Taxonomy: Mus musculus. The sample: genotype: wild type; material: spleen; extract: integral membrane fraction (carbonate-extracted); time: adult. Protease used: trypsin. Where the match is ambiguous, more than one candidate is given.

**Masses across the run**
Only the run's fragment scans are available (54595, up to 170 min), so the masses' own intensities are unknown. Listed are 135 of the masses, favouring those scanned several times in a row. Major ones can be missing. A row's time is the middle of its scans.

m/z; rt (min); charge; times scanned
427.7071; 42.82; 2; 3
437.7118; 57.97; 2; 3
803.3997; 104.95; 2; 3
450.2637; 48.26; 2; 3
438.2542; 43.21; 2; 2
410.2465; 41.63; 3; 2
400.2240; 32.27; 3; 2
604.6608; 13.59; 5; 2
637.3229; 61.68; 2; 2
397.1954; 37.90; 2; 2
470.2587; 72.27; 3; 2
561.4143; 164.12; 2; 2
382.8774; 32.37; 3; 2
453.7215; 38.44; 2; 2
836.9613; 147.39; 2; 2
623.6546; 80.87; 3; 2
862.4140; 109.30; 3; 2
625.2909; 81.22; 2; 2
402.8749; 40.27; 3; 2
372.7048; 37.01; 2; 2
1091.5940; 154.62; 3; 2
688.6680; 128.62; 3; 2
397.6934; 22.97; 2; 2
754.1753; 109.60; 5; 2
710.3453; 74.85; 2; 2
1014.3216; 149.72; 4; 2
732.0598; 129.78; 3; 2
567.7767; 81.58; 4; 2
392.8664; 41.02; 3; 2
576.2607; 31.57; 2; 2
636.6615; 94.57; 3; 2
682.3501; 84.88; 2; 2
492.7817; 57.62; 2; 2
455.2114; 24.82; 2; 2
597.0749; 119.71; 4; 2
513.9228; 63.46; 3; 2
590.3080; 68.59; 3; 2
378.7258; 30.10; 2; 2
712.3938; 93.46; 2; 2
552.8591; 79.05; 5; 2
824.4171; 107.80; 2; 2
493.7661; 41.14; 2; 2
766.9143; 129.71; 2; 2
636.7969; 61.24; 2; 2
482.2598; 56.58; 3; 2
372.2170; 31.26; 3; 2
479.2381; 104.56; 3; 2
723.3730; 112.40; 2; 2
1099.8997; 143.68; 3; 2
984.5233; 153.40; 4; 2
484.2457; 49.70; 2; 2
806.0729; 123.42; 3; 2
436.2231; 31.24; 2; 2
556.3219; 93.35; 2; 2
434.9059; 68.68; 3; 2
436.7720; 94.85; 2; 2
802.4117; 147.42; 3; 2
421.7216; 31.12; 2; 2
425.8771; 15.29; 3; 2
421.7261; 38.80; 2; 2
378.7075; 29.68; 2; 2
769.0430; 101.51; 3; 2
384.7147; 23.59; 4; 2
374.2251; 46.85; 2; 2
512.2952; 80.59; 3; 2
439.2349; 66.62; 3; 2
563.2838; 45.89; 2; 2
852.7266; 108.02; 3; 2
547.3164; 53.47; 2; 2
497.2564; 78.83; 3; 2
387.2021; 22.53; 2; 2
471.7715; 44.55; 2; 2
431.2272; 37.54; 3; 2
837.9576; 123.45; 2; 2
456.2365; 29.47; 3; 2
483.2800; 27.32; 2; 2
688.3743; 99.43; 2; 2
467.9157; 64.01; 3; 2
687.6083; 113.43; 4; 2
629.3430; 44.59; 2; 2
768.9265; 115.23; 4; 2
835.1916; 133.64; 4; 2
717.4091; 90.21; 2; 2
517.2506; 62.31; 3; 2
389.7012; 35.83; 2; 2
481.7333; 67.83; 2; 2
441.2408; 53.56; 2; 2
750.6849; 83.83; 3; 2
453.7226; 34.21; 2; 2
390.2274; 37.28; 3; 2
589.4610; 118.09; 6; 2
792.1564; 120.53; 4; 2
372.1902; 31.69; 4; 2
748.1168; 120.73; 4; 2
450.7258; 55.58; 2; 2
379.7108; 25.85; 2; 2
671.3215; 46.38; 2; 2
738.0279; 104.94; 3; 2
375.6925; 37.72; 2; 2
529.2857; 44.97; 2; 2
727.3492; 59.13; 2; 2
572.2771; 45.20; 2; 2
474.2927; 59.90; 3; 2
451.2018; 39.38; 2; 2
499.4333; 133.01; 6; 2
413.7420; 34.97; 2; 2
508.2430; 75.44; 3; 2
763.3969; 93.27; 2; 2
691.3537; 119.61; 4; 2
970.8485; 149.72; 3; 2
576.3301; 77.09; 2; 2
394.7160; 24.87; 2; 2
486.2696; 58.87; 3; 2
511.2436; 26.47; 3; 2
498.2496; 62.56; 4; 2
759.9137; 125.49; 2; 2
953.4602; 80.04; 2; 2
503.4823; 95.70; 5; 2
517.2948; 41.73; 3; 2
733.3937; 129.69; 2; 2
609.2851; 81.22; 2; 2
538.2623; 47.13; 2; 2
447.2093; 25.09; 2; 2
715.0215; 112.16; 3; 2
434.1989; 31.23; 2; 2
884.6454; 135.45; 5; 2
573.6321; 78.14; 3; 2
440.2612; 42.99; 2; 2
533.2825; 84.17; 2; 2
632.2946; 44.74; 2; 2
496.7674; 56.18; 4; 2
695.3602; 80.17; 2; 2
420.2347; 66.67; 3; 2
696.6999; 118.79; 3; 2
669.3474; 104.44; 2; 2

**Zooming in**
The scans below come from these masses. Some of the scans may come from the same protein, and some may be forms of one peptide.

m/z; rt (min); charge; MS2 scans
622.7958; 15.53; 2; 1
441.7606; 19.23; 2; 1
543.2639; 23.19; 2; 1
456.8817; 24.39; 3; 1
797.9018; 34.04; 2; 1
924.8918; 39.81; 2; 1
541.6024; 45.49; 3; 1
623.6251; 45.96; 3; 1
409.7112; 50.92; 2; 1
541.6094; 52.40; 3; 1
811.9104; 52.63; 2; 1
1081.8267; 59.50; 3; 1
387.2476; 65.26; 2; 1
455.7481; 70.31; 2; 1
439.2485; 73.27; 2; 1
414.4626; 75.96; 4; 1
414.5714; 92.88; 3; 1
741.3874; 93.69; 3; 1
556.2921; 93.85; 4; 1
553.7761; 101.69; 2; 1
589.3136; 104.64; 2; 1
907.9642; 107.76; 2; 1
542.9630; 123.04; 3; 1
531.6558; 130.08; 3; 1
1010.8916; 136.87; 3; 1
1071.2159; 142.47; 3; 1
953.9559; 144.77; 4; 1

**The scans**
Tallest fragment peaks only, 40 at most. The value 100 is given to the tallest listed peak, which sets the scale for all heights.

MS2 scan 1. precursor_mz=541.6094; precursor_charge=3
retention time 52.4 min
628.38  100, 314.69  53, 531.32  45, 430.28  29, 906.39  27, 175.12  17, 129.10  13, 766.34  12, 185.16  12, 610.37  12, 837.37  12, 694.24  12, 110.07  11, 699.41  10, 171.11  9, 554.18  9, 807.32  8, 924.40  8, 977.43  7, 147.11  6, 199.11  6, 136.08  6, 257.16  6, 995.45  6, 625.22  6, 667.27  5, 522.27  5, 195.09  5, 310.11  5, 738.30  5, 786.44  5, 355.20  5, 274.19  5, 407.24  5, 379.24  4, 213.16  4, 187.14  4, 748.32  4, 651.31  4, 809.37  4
Fragment annotation: [(175.12, "y1 +R"), (274.19, "y2 +V"), (430.28, "y4 +GV"), (531.32, "y5 +T"), (628.38, "y6 +P"), (314.69, "y6^2"), (699.41, "y7 +A"), (786.44, "y8 +S"), (213.16, "b2 +VI"), (407.24, "b4 +GH"), (522.27, "b5 +D"), (651.31, "b6 +E"), (766.34, "b7 +D"), (837.37, "b8 +A"), (924.40, "b9 +S"), (995.45, "b10 +A"), (257.16, "y2-NH3"), (610.37, "y6-H2O"), (748.32, "b7-H2O"), (906.39, "b9-H2O"), (977.43, "b10-H2O"), (185.16, "a2"), (379.24, "a4"), (809.37, "a8"), (171.11, "int(IG)"), (195.09, "int(GH)"), (199.11, "int(PT)"), (310.11, "int(GHD)"), (355.20, "int(PTGV)"), (110.07, "immonium H")]
Shortlist:
* VIGHDEDASAPTGVVR (0.99)

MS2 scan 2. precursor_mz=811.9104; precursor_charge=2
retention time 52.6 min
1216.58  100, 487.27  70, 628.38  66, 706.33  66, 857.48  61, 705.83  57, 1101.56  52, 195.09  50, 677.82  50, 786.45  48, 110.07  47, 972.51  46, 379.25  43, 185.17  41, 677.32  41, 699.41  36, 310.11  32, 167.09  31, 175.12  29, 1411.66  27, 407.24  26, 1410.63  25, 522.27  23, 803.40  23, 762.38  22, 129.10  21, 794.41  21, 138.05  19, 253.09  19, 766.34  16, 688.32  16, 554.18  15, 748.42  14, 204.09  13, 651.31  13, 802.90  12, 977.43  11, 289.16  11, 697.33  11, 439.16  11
The same neutral mass as scan 1, at another charge and at about the same time. Shared peaks include scan 1's b4, b5, b6, b7, y1, y6, y7 and y8.
Fragment annotation: [(175.12, "y1 +R"), (628.38, "y6"), (699.41, "y7 +A"), (786.45, "y8 +S"), (857.48, "y9 +A"), (972.51, "y10 +D"), (1101.56, "y11 +E"), (1216.58, "y12 +D"), (677.32, "y13^2 +H"), (705.83, "y14^2 +G"), (762.38, "y15^2 +I"), (407.24, "b4"), (522.27, "b5 +D"), (651.31, "b6 +E"), (766.34, "b7 +D"), (977.43, "b10-H2O"), (185.17, "a2"), (379.25, "a4"), (802.90, "precursor-H2O^2"), (803.40, "precursor-NH3^2"), (167.09, "int(GH-CO)"), (195.09, "int(GH)"), (253.09, "int(HD)"), (310.11, "int(GHD)"), (439.16, "int(GHDE)"), (110.07, "immonium H"), (677.82, "y13^2 13C"), (706.33, "y14^2 13C")]
Shortlist:
* VIGHDEDASAPTGVVR (0.99)

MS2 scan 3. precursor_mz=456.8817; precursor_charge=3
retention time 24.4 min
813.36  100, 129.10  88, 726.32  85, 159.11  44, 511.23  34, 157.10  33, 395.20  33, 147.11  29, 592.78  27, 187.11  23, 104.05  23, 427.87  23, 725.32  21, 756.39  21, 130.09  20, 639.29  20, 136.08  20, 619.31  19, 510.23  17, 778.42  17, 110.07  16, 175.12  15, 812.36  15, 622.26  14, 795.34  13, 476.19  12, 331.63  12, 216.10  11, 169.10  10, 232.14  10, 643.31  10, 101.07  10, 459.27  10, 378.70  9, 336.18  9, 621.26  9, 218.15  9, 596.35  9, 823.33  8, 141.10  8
Fragment annotation: [(147.11, "y1 +K"), (218.15, "y2 +A"), (596.35, "y5 +HQL"), (592.78, "y10^2"), (427.87, "y11^3 +P"), (129.10, "y1-H2O"), (130.09, "y1-NH3"), (157.10, "a2"), (101.07, "immonium Q"), (110.07, "immonium H")]
Shortlist:
* SPGENC(+57.02)QHQLAK (0.85)
* something unlisted (0.15)

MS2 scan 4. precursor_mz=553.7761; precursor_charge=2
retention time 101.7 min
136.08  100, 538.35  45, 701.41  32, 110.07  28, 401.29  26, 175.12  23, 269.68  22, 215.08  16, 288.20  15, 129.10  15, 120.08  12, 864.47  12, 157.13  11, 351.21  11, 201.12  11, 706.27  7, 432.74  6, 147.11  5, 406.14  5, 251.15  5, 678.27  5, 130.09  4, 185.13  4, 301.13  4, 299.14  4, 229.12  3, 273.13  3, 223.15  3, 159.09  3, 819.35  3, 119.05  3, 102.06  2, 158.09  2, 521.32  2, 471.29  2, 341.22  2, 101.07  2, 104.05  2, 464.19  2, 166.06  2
Fragment annotation: [(175.12, "y1 +R"), (288.20, "y2 +L"), (401.29, "y3 +I"), (538.35, "y4 +H"), (269.68, "y4^2"), (701.41, "y5 +Y"), (351.21, "y5^2"), (864.47, "y6 +Y"), (432.74, "y6^2"), (406.14, "b3 +C(+39.99)VY"), (706.27, "b5 +YH"), (819.35, "b6 +I"), (158.09, "y1-NH3"), (521.32, "y4-NH3"), (215.08, "a2"), (678.27, "a5"), (223.15, "int(HI-CO)"), (251.15, "int(HI)"), (273.13, "int(YH-CO)"), (301.13, "int(YH)"), (464.19, "int(YYH)"), (110.07, "immonium H"), (136.08, "immonium Y")]
Shortlist:
* C(+39.99)VYYHILR (0.75)
* something unlisted (0.25)

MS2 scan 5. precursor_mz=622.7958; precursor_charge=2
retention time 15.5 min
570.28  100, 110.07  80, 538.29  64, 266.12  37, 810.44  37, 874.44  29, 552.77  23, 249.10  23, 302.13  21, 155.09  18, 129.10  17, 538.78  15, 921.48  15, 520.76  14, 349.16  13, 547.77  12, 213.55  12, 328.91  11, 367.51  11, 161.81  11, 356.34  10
Fragment annotation: no ion series assigned
Shortlist: not identified

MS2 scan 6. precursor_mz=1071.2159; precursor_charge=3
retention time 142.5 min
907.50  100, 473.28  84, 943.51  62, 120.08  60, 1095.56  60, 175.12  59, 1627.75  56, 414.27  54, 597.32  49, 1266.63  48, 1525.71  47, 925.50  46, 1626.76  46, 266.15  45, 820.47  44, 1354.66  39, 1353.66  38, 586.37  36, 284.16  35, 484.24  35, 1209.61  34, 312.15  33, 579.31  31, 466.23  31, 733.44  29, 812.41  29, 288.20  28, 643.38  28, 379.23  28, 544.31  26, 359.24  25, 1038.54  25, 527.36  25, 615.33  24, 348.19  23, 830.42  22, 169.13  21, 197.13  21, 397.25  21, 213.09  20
Fragment annotation: [(175.12, "y1 +R"), (288.20, "y2 +L"), (359.24, "y3 +A"), (473.28, "y4 +N"), (586.37, "y5 +I"), (733.44, "y6 +F"), (820.47, "y7 +S"), (907.50, "y8 +S"), (1038.54, "y9 +M"), (1095.56, "y10 +G"), (1209.61, "y11 +N"), (1266.63, "y12 +G"), (1353.66, "y13 +S"), (1525.71, "y15 +GD"), (1626.76, "y16 +T"), (615.33, "b6"), (830.42, "b8 +SQ"), (943.51, "b9 +I"), (213.09, "b2-H2O"), (312.15, "b3-H2O"), (484.24, "b5-H2O"), (597.32, "b6-H2O"), (812.41, "b8-H2O"), (925.50, "b9-H2O"), (169.13, "int(PV-CO)"), (197.13, "int(PV)"), (266.15, "int(PVS-H2O)"), (284.16, "int(PVS)"), (348.19, "int(SIF)"), (544.31, "int(PVSIF)"), (643.38, "int(PVSIFV)"), (120.08, "immonium F"), (1354.66, "y13 13C"), (1627.75, "y16 13C")]
Shortlist:
* ETVATLSQIPVSIFVTGDSGNGMSSFINALR (0.99)

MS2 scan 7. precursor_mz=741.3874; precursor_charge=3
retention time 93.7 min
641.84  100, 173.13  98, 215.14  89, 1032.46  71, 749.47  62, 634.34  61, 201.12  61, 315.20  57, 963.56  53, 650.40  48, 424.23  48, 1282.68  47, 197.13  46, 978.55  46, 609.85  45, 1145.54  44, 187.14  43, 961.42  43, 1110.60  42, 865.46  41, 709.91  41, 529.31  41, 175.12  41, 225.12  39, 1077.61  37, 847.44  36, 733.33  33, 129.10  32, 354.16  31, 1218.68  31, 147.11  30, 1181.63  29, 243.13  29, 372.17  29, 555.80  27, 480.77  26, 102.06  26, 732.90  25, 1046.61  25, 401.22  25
Fragment annotation: [(175.12, "y1 +R"), (401.22, "y3 +PE"), (529.31, "y4 +K"), (961.42, "y8"), (1032.46, "y9 +A"), (1145.54, "y10 +I"), (865.46, "b7"), (978.55, "b8 +I"), (1077.61, "b9 +V"), (847.44, "b7-H2O"), (424.23, "b7-H2O^2"), (480.77, "b8-H2O^2"), (102.06, "immonium E")]
Shortlist:
* RFYPTVTIVIADDSDKPER (0.90)
Probably co-isolated: TVTAM(+15.99)DVVYALKR (2+), giving b2 201.12, y5 650.40, y6 749.47, y8 963.56, y9 1110.60, y10 1181.63, y11 1282.68

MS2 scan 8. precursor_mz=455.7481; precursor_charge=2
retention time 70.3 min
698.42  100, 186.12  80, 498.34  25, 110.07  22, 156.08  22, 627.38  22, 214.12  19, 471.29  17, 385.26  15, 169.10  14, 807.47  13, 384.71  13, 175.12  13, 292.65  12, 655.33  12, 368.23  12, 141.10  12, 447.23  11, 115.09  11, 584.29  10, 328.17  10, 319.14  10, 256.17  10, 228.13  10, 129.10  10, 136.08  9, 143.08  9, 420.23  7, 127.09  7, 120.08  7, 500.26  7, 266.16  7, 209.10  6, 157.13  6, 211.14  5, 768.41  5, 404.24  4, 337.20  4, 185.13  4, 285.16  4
Fragment annotation: [(175.12, "y1 +R"), (186.12, "b2 +KG"), (169.10, "b2-NH3"), (500.26, "b5-H2O"), (447.23, "precursor-NH3^2"), (120.08, "immonium F")]
Shortlist:
* KGQGFAFR (0.85)
* something unlisted (0.15)
Probably co-isolated: NVAELPLR (2+), giving b2 214.12, b3 285.16, y3 385.26, y4 498.34, y5 627.38, y6 698.42

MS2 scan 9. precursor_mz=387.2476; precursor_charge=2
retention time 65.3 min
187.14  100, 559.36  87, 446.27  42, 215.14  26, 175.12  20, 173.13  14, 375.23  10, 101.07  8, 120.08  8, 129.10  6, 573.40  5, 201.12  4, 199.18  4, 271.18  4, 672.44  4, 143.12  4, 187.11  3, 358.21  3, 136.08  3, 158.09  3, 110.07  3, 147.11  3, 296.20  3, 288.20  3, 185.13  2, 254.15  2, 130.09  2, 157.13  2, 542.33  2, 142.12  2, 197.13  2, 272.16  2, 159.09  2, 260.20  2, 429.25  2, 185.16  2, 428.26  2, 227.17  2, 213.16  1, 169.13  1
Fragment annotation: [(175.12, "y1 +R"), (288.20, "y2 +I"), (375.23, "y3 +S"), (446.27, "y4 +A"), (559.36, "y5 +I"), (672.44, "y6 +L"), (215.14, "b2 +TL"), (158.09, "y1-NH3"), (271.18, "y2-NH3"), (358.21, "y3-NH3"), (428.26, "y4-H2O"), (429.25, "y4-NH3"), (542.33, "y5-NH3"), (197.13, "b2-H2O"), (187.14, "a2"), (157.13, "int(IA-CO)"), (173.13, "int(SI-CO)"), (185.13, "int(IA)"), (199.18, "int(LI-CO)"), (201.12, "int(SI)"), (227.17, "int(LI)"), (254.15, "int(IAS-H2O)"), (272.16, "int(IAS)")]
Shortlist:
* TLIASIR (0.99)

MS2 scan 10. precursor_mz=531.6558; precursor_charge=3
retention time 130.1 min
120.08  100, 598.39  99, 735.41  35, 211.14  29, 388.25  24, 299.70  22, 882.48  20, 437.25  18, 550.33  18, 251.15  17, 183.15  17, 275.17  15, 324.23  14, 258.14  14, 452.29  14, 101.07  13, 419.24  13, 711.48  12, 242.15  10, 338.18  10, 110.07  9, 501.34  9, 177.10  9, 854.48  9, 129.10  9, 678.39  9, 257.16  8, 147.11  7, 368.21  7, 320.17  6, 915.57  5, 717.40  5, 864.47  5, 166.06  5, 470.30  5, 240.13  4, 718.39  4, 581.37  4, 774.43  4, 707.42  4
Fragment annotation: [(147.11, "y1 +K"), (275.17, "y2 +Q"), (388.25, "y3 +L"), (501.34, "y4 +L"), (598.39, "y5 +P"), (299.70, "y5^2"), (711.48, "y6 +I"), (915.57, "y8 +GF"), (251.15, "b2 +IH"), (338.18, "b3 +S"), (437.25, "b4 +V"), (550.33, "b5 +L"), (678.39, "b6 +Q"), (735.41, "b7 +G"), (368.21, "b7^2"), (882.48, "b8 +F"), (129.10, "y1-H2O"), (257.16, "y2-H2O"), (258.14, "y2-NH3"), (581.37, "y5-NH3"), (320.17, "b3-H2O"), (419.24, "b4-H2O"), (717.40, "b7-H2O"), (718.39, "b7-NH3"), (864.47, "b8-H2O"), (707.42, "a7"), (854.48, "a8"), (183.15, "int(IP-CO)"), (211.14, "int(IP)"), (242.15, "int(LQ)"), (324.23, "int(IPL)"), (452.29, "int(PLLQ)"), (101.07, "immonium Q"), (110.07, "immonium H"), (120.08, "immonium F")]
Shortlist:
* IHSVLQGFIPLLQK (0.99)

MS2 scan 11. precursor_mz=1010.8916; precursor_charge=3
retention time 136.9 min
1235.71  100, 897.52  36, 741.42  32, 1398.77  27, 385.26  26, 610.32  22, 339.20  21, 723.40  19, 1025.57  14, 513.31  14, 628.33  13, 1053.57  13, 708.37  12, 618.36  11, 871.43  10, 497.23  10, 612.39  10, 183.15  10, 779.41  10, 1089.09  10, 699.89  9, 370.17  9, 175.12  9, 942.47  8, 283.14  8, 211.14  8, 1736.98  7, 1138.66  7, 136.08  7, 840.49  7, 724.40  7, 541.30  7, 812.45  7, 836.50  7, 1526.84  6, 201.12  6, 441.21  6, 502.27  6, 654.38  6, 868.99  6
Fragment annotation: [(175.12, "y1 +R"), (385.26, "y3 +PL"), (513.31, "y4 +Q"), (612.39, "y5 +V"), (840.49, "y7 +VE"), (897.52, "y8 +G"), (1025.57, "y9 +Q"), (1138.66, "y10 +L"), (1235.71, "y11 +P"), (618.36, "y11^2"), (1398.77, "y12 +Y"), (699.89, "y12^2"), (1526.84, "y13 +Q"), (1736.98, "y15 +PL"), (868.99, "y15^2"), (1053.57, "y19^2"), (1089.09, "y20^2 +A"), (201.12, "b2 +SL"), (628.33, "b6"), (741.42, "b7 +L"), (497.23, "b5-H2O"), (610.32, "b6-H2O"), (723.40, "b7-H2O"), (183.15, "int(PL-CO)"), (211.14, "int(PL)"), (283.14, "int(PAN)"), (339.20, "int(PLQ)"), (370.17, "int(PANS)"), (502.27, "int(PLQY)"), (136.08, "immonium Y")]
Shortlist:
* SLADQLLIAPANSPLQYPLQGVEVQPLR (0.99)

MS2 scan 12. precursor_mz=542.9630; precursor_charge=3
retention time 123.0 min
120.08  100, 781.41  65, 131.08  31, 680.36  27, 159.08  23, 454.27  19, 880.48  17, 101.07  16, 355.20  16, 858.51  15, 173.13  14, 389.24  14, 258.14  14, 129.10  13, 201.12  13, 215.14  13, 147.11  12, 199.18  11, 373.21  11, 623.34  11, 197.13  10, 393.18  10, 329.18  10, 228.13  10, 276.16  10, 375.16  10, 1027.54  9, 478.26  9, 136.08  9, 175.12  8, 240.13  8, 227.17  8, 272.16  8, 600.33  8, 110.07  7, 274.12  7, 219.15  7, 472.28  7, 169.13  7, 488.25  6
Fragment annotation: [(147.11, "y1 +K"), (276.16, "y2 +E"), (389.24, "y3 +I"), (623.34, "y5 +SF"), (680.36, "y6 +G"), (781.41, "y7 +T"), (880.48, "y8 +V"), (1027.54, "y9 +F"), (159.08, "b2 +SA"), (272.16, "b3 +L"), (373.21, "b4 +T"), (472.28, "b5 +V"), (600.33, "b6 +Q"), (129.10, "y1-H2O"), (258.14, "y2-H2O"), (355.20, "b4-H2O"), (454.27, "b5-H2O"), (131.08, "a2"), (173.13, "int(TV-CO)"), (197.13, "int(LT-H2O)"), (201.12, "int(TV)"), (215.14, "int(LT)"), (228.13, "int(VQ)"), (329.18, "int(TVQ)"), (393.18, "int(TGSF)"), (101.07, "immonium Q"), (120.08, "immonium F")]
Shortlist:
* SALTVQFVTGSFIEK (0.99)

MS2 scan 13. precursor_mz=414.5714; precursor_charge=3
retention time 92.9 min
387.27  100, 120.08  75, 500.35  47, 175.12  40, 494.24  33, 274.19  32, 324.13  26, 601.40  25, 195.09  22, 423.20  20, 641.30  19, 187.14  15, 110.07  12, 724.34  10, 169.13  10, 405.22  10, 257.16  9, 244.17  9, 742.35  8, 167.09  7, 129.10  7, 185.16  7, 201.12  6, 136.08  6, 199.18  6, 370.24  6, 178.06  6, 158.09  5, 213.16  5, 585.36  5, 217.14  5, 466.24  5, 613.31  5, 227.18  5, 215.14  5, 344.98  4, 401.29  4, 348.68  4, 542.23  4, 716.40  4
Fragment annotation: [(175.12, "y1 +R"), (274.19, "y2 +V"), (387.27, "y3 +L"), (500.35, "y4 +I"), (601.40, "y5 +T"), (195.09, "b2 +GH"), (324.13, "b3 +E"), (423.20, "b4 +V"), (494.24, "b5 +A"), (641.30, "b6 +F"), (742.35, "b7 +T"), (158.09, "y1-NH3"), (257.16, "y2-NH3"), (370.24, "y3-NH3"), (724.34, "b7-H2O"), (167.09, "a2"), (466.24, "a5"), (613.31, "a6"), (185.16, "int(LV-CO)"), (187.14, "int(TI-CO)"), (199.18, "int(IL-CO)"), (213.16, "int(LV)"), (215.14, "int(TI)"), (227.18, "int(IL)"), (110.07, "immonium H"), (120.08, "immonium F")]
Shortlist:
* GHEVAFTILVR (0.99)

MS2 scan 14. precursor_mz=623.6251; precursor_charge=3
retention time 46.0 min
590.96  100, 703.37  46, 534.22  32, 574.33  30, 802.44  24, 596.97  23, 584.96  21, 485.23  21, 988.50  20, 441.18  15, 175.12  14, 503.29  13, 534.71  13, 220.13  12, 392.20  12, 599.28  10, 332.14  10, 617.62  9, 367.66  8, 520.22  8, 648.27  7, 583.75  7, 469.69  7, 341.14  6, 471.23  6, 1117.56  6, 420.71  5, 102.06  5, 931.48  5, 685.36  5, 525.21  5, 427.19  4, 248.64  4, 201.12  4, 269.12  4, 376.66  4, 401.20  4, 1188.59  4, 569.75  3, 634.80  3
Fragment annotation: [(175.12, "y1 +R"), (503.29, "y4 +SQL"), (574.33, "y5 +A"), (703.37, "y6 +E"), (802.44, "y7 +V"), (931.48, "y8 +E"), (988.50, "y9 +G"), (1117.56, "y10 +E"), (1188.59, "y11 +A"), (269.12, "b4^2"), (341.14, "b6^2 +GS"), (376.66, "b7^2 +A"), (441.18, "b8^2 +E"), (469.69, "b9^2 +G"), (534.22, "b10^2 +E"), (583.75, "b11^2 +V"), (648.27, "b12^2 +E"), (685.36, "y6-H2O"), (220.13, "b4-H3PO4^2"), (248.64, "b5-H3PO4^2"), (332.14, "b6-H2O^2"), (367.66, "b7-H2O^2"), (392.20, "b8-H3PO4^2"), (420.71, "b9-H3PO4^2"), (485.23, "b10-H3PO4^2"), (525.21, "b10-H2O^2"), (599.28, "b12-H3PO4^2"), (634.80, "b13-H3PO4^2"), (590.96, "precursor-H3PO4^3"), (617.62, "precursor-H2O^3"), (102.06, "immonium E")]
Shortlist:
* RRGS(+79.97)GSAEGEVEASQLR (0.95)

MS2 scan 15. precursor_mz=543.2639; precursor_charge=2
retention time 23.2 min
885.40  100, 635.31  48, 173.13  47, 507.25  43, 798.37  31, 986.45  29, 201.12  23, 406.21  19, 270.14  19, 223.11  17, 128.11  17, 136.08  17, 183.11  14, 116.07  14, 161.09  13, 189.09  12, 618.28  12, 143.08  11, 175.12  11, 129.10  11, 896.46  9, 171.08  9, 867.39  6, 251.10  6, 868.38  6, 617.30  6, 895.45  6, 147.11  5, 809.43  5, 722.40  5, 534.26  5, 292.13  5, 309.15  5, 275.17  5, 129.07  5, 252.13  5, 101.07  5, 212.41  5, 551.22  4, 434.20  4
Fragment annotation: [(175.12, "y1 +R"), (406.21, "y4 +GSS"), (507.25, "y5 +T"), (635.31, "y6 +Q"), (798.37, "y7 +Y"), (885.40, "y8 +S"), (986.45, "y9 +T"), (201.12, "b2 +VT"), (617.30, "y6-H2O"), (618.28, "y6-NH3"), (309.15, "y6-H2O^2"), (867.39, "y8-H2O"), (868.38, "y8-NH3"), (434.20, "y8-H2O^2"), (183.11, "b2-H2O"), (270.14, "b3-H2O"), (173.13, "a2"), (534.26, "precursor-H2O^2"), (161.09, "int(TS-CO)"), (171.08, "int(TS-H2O)"), (189.09, "int(TS)"), (223.11, "int(SY-CO)"), (251.10, "int(SY)"), (292.13, "int(YQ)"), (101.07, "immonium Q"), (136.08, "immonium Y")]
Shortlist:
* VTSYQTGSSR (0.99)

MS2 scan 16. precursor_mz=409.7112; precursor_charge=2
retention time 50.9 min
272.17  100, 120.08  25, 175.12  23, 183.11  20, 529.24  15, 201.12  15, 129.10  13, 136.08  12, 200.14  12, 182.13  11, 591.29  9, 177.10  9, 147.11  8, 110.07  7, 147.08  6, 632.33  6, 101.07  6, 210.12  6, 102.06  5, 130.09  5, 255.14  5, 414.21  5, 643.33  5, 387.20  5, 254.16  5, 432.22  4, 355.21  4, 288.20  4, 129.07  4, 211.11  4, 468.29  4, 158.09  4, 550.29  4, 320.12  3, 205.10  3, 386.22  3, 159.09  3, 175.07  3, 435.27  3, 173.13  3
Fragment annotation: [(175.12, "y1 +R"), (272.17, "y2 +P"), (387.20, "y3 +D"), (591.29, "y5 +GF"), (158.09, "y1-NH3"), (255.14, "y2-NH3"), (210.12, "b2-H2O"), (211.11, "b2-NH3"), (414.21, "b4-H2O"), (529.24, "b5-H2O"), (101.07, "a1"), (200.14, "a2"), (177.10, "int(GF-CO)"), (205.10, "int(GF)"), (320.12, "int(GFD)"), (120.08, "immonium F")]
Shortlist:
* QVGFDPR (0.99)
Probably co-isolated: RPTLQSLQER (3+), giving b2 254.16, b3 355.21, y3 432.22, b4 468.29, y5 632.33

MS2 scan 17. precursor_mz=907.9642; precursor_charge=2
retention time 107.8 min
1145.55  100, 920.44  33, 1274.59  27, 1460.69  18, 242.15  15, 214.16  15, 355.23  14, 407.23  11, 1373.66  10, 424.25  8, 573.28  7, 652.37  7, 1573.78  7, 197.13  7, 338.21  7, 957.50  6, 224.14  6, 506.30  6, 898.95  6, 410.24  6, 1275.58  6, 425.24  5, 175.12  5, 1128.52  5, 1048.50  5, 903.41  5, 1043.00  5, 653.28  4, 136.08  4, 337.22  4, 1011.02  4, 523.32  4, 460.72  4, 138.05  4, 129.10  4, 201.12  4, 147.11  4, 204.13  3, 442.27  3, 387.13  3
Fragment annotation: [(175.12, "y1 +R"), (653.28, "y5"), (920.44, "y8 +PGL"), (460.72, "y8^2"), (1048.50, "y10 +GA"), (1145.55, "y11 +P"), (573.28, "y11^2"), (1274.59, "y12 +E"), (1373.66, "y13 +V"), (1460.69, "y14 +S"), (1573.78, "y15 +L"), (242.15, "b2 +QL"), (355.23, "b3 +L"), (442.27, "b4 +S"), (903.41, "y8-NH3"), (1128.52, "y11-NH3"), (224.14, "b2-H2O"), (337.22, "b3-H2O"), (338.21, "b3-NH3"), (424.25, "b4-H2O"), (425.24, "b4-NH3"), (523.32, "b5-H2O"), (652.37, "b6-H2O"), (214.16, "a2"), (898.95, "precursor-H2O^2"), (201.12, "int(LS)")]
Shortlist:
* QLLSVEPGAPGLGNC(+57.02)FR (0.99)

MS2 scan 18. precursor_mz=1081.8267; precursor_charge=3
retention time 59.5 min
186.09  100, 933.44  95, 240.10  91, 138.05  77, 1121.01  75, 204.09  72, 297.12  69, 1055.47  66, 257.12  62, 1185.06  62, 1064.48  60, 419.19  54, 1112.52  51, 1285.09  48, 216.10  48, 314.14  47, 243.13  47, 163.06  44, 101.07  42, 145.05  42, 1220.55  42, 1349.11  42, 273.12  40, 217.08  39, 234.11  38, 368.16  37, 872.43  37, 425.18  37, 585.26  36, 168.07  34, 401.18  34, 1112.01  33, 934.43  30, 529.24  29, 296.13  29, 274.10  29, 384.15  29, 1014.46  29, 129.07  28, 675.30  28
Fragment annotation: [(234.11, "y2 +QS"), (419.19, "y4 +QG"), (675.30, "y6 +QQ"), (243.13, "b2 +LE"), (933.44, "b9"), (1064.48, "b20^2"), (1121.01, "b21^2 +I"), (1185.06, "b22^2 +Q"), (1220.55, "b23^2 +A"), (1285.09, "b24^2 +E"), (1349.11, "b25^2 +Q"), (216.10, "y2-H2O"), (217.08, "y2-NH3"), (273.12, "y3-H2O"), (274.10, "y3-NH3"), (401.18, "y4-H2O"), (529.24, "y5-H2O"), (1055.47, "b20-H2O^2"), (1112.01, "b21-H2O^2"), (186.09, "int(GQ)"), (257.12, "int(QQ)"), (314.14, "int(QQG)"), (101.07, "immonium Q")]
Shortlist:
* LEGQSPPHSPPKGPEEDDETIQAEQQQGQS (0.90)

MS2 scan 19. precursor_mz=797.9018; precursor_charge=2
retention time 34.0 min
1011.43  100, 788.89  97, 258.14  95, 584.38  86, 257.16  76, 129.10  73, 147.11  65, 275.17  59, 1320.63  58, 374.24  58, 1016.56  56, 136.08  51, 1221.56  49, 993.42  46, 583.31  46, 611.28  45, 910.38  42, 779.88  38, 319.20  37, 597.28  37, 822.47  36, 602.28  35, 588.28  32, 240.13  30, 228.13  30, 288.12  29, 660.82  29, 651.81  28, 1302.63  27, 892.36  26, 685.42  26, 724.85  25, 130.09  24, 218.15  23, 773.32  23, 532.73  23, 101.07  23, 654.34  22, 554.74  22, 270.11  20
Fragment annotation: [(147.11, "y1 +K"), (275.17, "y2 +Q"), (374.24, "y3 +V"), (685.42, "y6 +TPI"), (822.47, "y7 +H"), (1016.56, "y9 +GH"), (654.34, "y11^2 +YQ"), (288.12, "b3 +EGT"), (773.32, "b7"), (910.38, "b8 +H"), (1011.43, "b9 +T"), (554.74, "b10^2 +P"), (1221.56, "b11 +I"), (611.28, "b11^2"), (1320.63, "b12 +V"), (660.82, "b12^2"), (724.85, "b13^2 +Q"), (129.10, "y1-H2O"), (130.09, "y1-NH3"), (257.16, "y2-H2O"), (258.14, "y2-NH3"), (270.11, "b3-H2O"), (892.36, "b8-H2O"), (993.42, "b9-H2O"), (602.28, "b11-H2O^2"), (1302.63, "b12-H2O"), (651.81, "b12-H2O^2"), (788.89, "precursor-H2O^2"), (228.13, "int(VQ)"), (101.07, "immonium Q"), (136.08, "immonium Y")]
Shortlist:
* EGTYQGHHTPIVQK (0.99)

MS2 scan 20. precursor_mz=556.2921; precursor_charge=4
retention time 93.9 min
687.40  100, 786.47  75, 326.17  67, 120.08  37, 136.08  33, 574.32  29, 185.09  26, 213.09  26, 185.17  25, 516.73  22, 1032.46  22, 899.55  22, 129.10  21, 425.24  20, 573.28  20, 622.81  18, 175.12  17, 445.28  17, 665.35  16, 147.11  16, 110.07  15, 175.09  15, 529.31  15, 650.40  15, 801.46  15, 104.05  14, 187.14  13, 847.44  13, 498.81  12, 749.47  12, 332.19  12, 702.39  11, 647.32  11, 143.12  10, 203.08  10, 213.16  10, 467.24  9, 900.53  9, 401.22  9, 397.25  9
The same neutral mass as scan 7, in a different charge state and at about the same time. The peaks in common include scan 7's y1, y3, y4 and y9.
Fragment annotation: [(175.12, "y1 +R"), (401.22, "y3 +PE"), (529.31, "y4 +K"), (1032.46, "y9"), (516.73, "y9^2"), (573.28, "y10^2 +I"), (622.81, "y11^2 +V"), (467.24, "b3 +RFY"), (665.35, "b5 +PT"), (647.32, "b5-H2O"), (847.44, "b7-H2O"), (120.08, "immonium F"), (136.08, "immonium Y")]
Shortlist:
* RFYPTVTIVIADDSDKPER (0.90)
Probably co-isolated: DPLVIELGQK (2+), giving y1 147.11, b2 213.09, b3 326.17, y3 332.19, b4 425.24, y4 445.28, y5 574.32, y6 687.40, y7 786.47, y8 899.55

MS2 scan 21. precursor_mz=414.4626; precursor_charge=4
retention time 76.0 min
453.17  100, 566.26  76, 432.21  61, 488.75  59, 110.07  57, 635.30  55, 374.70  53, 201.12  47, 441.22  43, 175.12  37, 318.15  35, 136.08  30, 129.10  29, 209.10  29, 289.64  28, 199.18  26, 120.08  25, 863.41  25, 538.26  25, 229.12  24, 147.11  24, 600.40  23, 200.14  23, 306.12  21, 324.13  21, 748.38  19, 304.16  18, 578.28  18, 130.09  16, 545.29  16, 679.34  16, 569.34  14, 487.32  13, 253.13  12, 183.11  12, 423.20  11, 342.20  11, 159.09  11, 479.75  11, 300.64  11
Fragment annotation: [(175.12, "y1 +R"), (304.16, "y2 +E"), (441.22, "y3 +H"), (578.28, "y4 +H"), (289.64, "y4^2"), (635.30, "y5 +G"), (318.15, "y5^2"), (748.38, "y6 +L"), (374.70, "y6^2"), (863.41, "y7 +D"), (432.21, "y7^2"), (488.75, "y8^2 +L"), (545.29, "y9^2 +L"), (209.10, "b2 +HA"), (324.13, "b3 +D"), (453.17, "b4 +E"), (566.26, "b5 +I"), (679.34, "b6 +L"), (479.75, "y8-H2O^2"), (306.12, "b3-H2O"), (538.26, "a5"), (201.12, "int(LD-CO)"), (229.12, "int(LD)"), (342.20, "int(LLD)"), (110.07, "immonium H")]
Shortlist:
* HADEILLDLGHHER (0.99)

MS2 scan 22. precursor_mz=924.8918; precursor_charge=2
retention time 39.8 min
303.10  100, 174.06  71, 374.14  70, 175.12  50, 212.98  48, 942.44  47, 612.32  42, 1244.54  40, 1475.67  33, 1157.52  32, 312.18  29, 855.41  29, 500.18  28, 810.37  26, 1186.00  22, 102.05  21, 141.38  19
Fragment annotation: [(175.12, "y1 +R"), (312.18, "y2 +H"), (612.32, "y6"), (855.41, "y8 +QD"), (942.44, "y9 +S"), (1157.52, "y11 +SQ"), (1244.54, "y12 +S"), (1475.67, "y15 +SGS"), (174.06, "b1 +(+42.01)-M"), (303.10, "b2 +E"), (374.14, "b3 +A"), (500.18, "b5-H2O"), (102.05, "immonium E")]
Shortlist:
* (+42.01)-MEASGSSSQSQDSGGVHR (0.99)

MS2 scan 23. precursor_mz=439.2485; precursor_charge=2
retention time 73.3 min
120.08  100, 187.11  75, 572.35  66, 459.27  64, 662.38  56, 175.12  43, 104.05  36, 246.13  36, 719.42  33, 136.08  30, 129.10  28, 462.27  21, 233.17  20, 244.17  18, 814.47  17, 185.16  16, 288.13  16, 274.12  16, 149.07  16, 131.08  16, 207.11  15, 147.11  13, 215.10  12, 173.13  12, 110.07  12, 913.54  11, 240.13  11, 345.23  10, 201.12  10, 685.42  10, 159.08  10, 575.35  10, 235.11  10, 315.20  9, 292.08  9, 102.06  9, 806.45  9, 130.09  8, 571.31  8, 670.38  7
Fragment annotation: [(175.12, "y1 +R"), (345.23, "y3 +AV"), (459.27, "y4 +N"), (572.35, "y5 +L"), (719.42, "y6 +F"), (806.45, "y7 +S"), (159.08, "b2 +AS"), (288.13, "b3-H2O"), (131.08, "a2"), (120.08, "immonium F")]
Shortlist:
* ASFLNAVR (0.99)
Probably co-isolated: MC(+57.02)LVEIEKAPK (3+), giving y1 147.11, y2 244.17, b2 292.08, y3 315.20, y6 685.42, y7 814.47, y8 913.54

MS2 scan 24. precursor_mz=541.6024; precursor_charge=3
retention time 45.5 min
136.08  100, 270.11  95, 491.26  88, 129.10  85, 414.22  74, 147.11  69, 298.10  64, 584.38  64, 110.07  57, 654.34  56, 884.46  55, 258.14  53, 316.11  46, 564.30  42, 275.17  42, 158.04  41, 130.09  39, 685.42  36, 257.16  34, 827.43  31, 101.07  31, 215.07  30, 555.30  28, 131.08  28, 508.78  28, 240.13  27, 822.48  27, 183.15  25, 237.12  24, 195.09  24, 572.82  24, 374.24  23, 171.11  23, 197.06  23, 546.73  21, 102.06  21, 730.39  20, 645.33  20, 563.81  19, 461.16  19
Compared with scan 19, this peptide measures about 28.00 Da heavier. The peaks in common include that scan's y1, y2, y3, y6, y7 and y11^2. Moved by the same mass: that scan's b3 to 316.11.
Fragment annotation: [(147.11, "y1 +K"), (275.17, "y2 +Q"), (374.24, "y3 +V"), (584.38, "y5 +PI"), (685.42, "y6 +T"), (822.48, "y7 +H"), (508.78, "y9^2 +GH"), (572.82, "y10^2 +Q"), (654.34, "y11^2 +Y"), (158.04, "b1 +(+27.99)-E"), (215.07, "b2 +G"), (316.11, "b3 +T"), (129.10, "y1-H2O"), (130.09, "y1-NH3"), (257.16, "y2-H2O"), (258.14, "y2-NH3"), (563.81, "y10-H2O^2"), (564.30, "y10-NH3^2"), (645.33, "y11-H2O^2"), (197.06, "b2-H2O"), (298.10, "b3-H2O"), (461.16, "b4-H2O"), (195.09, "int(GH)"), (101.07, "immonium Q"), (102.06, "immonium E"), (110.07, "immonium H"), (136.08, "immonium Y")]
Shortlist:
* (+27.99)-EGTYQGHHTPIVQK (0.90)

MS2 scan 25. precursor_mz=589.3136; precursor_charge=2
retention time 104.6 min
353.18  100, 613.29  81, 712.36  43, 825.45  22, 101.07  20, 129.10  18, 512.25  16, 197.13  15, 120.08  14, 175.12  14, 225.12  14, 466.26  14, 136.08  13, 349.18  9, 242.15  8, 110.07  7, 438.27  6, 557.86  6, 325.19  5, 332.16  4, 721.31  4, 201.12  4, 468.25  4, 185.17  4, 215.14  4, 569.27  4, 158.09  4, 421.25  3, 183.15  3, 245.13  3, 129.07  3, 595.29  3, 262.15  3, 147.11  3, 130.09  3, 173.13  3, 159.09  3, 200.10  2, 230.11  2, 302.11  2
Fragment annotation: [(175.12, "y1 +R"), (262.15, "y2 +S"), (349.18, "y3 +S"), (512.25, "y4 +Y"), (613.29, "y5 +T"), (712.36, "y6 +V"), (825.45, "y7 +L"), (225.12, "b2 +(-17.03)-QL"), (353.18, "b3 +Q"), (466.26, "b4 +L"), (158.09, "y1-NH3"), (245.13, "y2-NH3"), (332.16, "y3-NH3"), (468.25, "y8-H2O^2"), (197.13, "a2"), (325.19, "a3"), (438.27, "a4"), (173.13, "int(VT-CO)"), (201.12, "int(VT)"), (242.15, "int(LQ)"), (101.07, "immonium Q"), (136.08, "immonium Y")]
Shortlist:
* (-17.03)-QLQLVTYSSR (0.99)

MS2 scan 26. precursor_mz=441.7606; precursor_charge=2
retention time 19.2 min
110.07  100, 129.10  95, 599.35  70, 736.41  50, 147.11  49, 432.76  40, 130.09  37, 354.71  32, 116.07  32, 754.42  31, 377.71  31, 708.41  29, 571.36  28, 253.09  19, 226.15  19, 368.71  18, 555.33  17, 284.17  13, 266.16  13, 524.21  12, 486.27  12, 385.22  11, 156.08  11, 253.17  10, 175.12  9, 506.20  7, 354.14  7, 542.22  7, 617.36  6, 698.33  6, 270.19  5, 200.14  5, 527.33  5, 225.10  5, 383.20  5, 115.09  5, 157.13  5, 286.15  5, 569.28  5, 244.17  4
Fragment annotation: [(147.11, "y1 +K"), (284.17, "y2 +H"), (270.19, "b2 +LR"), (385.22, "b3 +D"), (486.27, "b4 +T"), (599.35, "b5 +L"), (736.41, "b6 +H"), (368.71, "b6^2"), (129.10, "y1-H2O"), (130.09, "y1-NH3"), (266.16, "y2-H2O"), (253.17, "b2-NH3"), (571.36, "a5"), (708.41, "a6"), (432.76, "precursor-H2O^2"), (110.07, "immonium H")]
Shortlist:
* LRDTLHK (0.99)

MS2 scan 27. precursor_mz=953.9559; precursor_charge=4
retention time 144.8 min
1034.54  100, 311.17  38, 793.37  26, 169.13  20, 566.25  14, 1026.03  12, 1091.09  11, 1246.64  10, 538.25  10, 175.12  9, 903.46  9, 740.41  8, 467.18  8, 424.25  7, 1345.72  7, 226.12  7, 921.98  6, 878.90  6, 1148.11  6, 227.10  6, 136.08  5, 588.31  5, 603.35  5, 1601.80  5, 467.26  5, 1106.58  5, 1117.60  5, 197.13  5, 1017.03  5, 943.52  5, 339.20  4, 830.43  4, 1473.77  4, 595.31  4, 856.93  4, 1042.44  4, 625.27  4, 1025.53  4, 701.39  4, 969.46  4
Fragment annotation: [(1042.44, "y8"), (969.46, "y18^2"), (625.27, "b11^2"), (136.08, "immonium Y")]
Shortlist:
* TEYSSSHFPNVVLWDLPGLGATAQTVEDYVEEMK (0.60)
* something unlisted (0.40)

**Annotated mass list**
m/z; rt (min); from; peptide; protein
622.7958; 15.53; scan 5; unassigned; -
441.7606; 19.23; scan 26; LRDTLHK; Irgm1
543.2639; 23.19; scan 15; VTSYQTGSSR; Irgm1
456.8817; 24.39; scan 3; SPGENC(+57.02)QHQLAK; Ttc38
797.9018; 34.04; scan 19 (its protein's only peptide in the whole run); EGTYQGHHTPIVQK; mt-Co3 (rests on one peptide)
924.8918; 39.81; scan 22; (+42.01)-MEASGSSSQSQDSGGVHR; Tmem40
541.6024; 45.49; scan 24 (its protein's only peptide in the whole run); (+27.99)-EGTYQGHHTPIVQK; mt-Co3 (rests on one peptide)
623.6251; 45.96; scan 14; RRGS(+79.97)GSAEGEVEASQLR; Tmem40
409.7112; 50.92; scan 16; QVGFDPR; B4galnt1
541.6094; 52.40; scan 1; VIGHDEDASAPTGVVR; Irgm1
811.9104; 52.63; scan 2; VIGHDEDASAPTGVVR; Irgm1
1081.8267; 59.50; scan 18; LEGQSPPHSPPKGPEEDDETIQAEQQQGQS; Ecsit
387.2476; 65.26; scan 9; TLIASIR; B4galnt1
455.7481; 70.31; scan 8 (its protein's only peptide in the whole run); KGQGFAFR; Ccdc59 (rests on one peptide)
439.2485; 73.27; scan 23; ASFLNAVR; Ecsit
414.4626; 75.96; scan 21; HADEILLDLGHHER; Fut8
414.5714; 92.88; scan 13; GHEVAFTILVR; B4galnt1
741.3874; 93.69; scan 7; RFYPTVTIVIADDSDKPER; B4galnt1
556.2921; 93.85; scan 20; RFYPTVTIVIADDSDKPER; B4galnt1
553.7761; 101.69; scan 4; C(+39.99)VYYHILR (uncertain); Ecsit, if the peptide is right
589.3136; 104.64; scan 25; (-17.03)-QLQLVTYSSR; B4galnt1
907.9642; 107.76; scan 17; QLLSVEPGAPGLGNC(+57.02)FR; B4galnt1
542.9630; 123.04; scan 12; SALTVQFVTGSFIEK; Rap2b
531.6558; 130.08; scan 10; IHSVLQGFIPLLQK; Tmem40
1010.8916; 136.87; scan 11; SLADQLLIAPANSPLQYPLQGVEVQPLR; B4galnt1
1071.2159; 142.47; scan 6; ETVATLSQIPVSIFVTGDSGNGMSSFINALR; Irgm1
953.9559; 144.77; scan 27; TEYSSSHFPNVVLWDLPGLGATAQTVEDYVEEMK (uncertain); Irgm1, if the peptide is right

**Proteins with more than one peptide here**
- Scans 1, 2, 6, 15 and 26: 4 peptides of Immunity-related GTPase family M protein 1 (Irgm1, Q60766). These scans cover residues 32-41, 67-113 and 244-250 of its 409 residues. Scan 27 may belong here too.
- Scans 7, 9, 11, 13, 16, 17, 20 and 25: 7 peptides of Beta-1,4 N-acetylgalactosaminyltransferase 1 (B4galnt1, Q09200). These scans cover residues 131-158, 219-228, 244-254, 294-319, 398-414 and 448-454 of its 533 residues.
- Scans 10, 14 and 22: 3 peptides of Transmembrane protein 40 (Tmem40, Q4FJU9). These scans cover residues 1-18, 126-142 and 202-215 of its 225 residues.
- Scans 18 and 23: 2 peptides of Evolutionarily conserved signaling intermediate in Toll pathway, mitochondrial (Ecsit, Q9QZH6). These scans cover residues 87-94 and 406-435 of its 435 residues. Scan 4 may belong here too.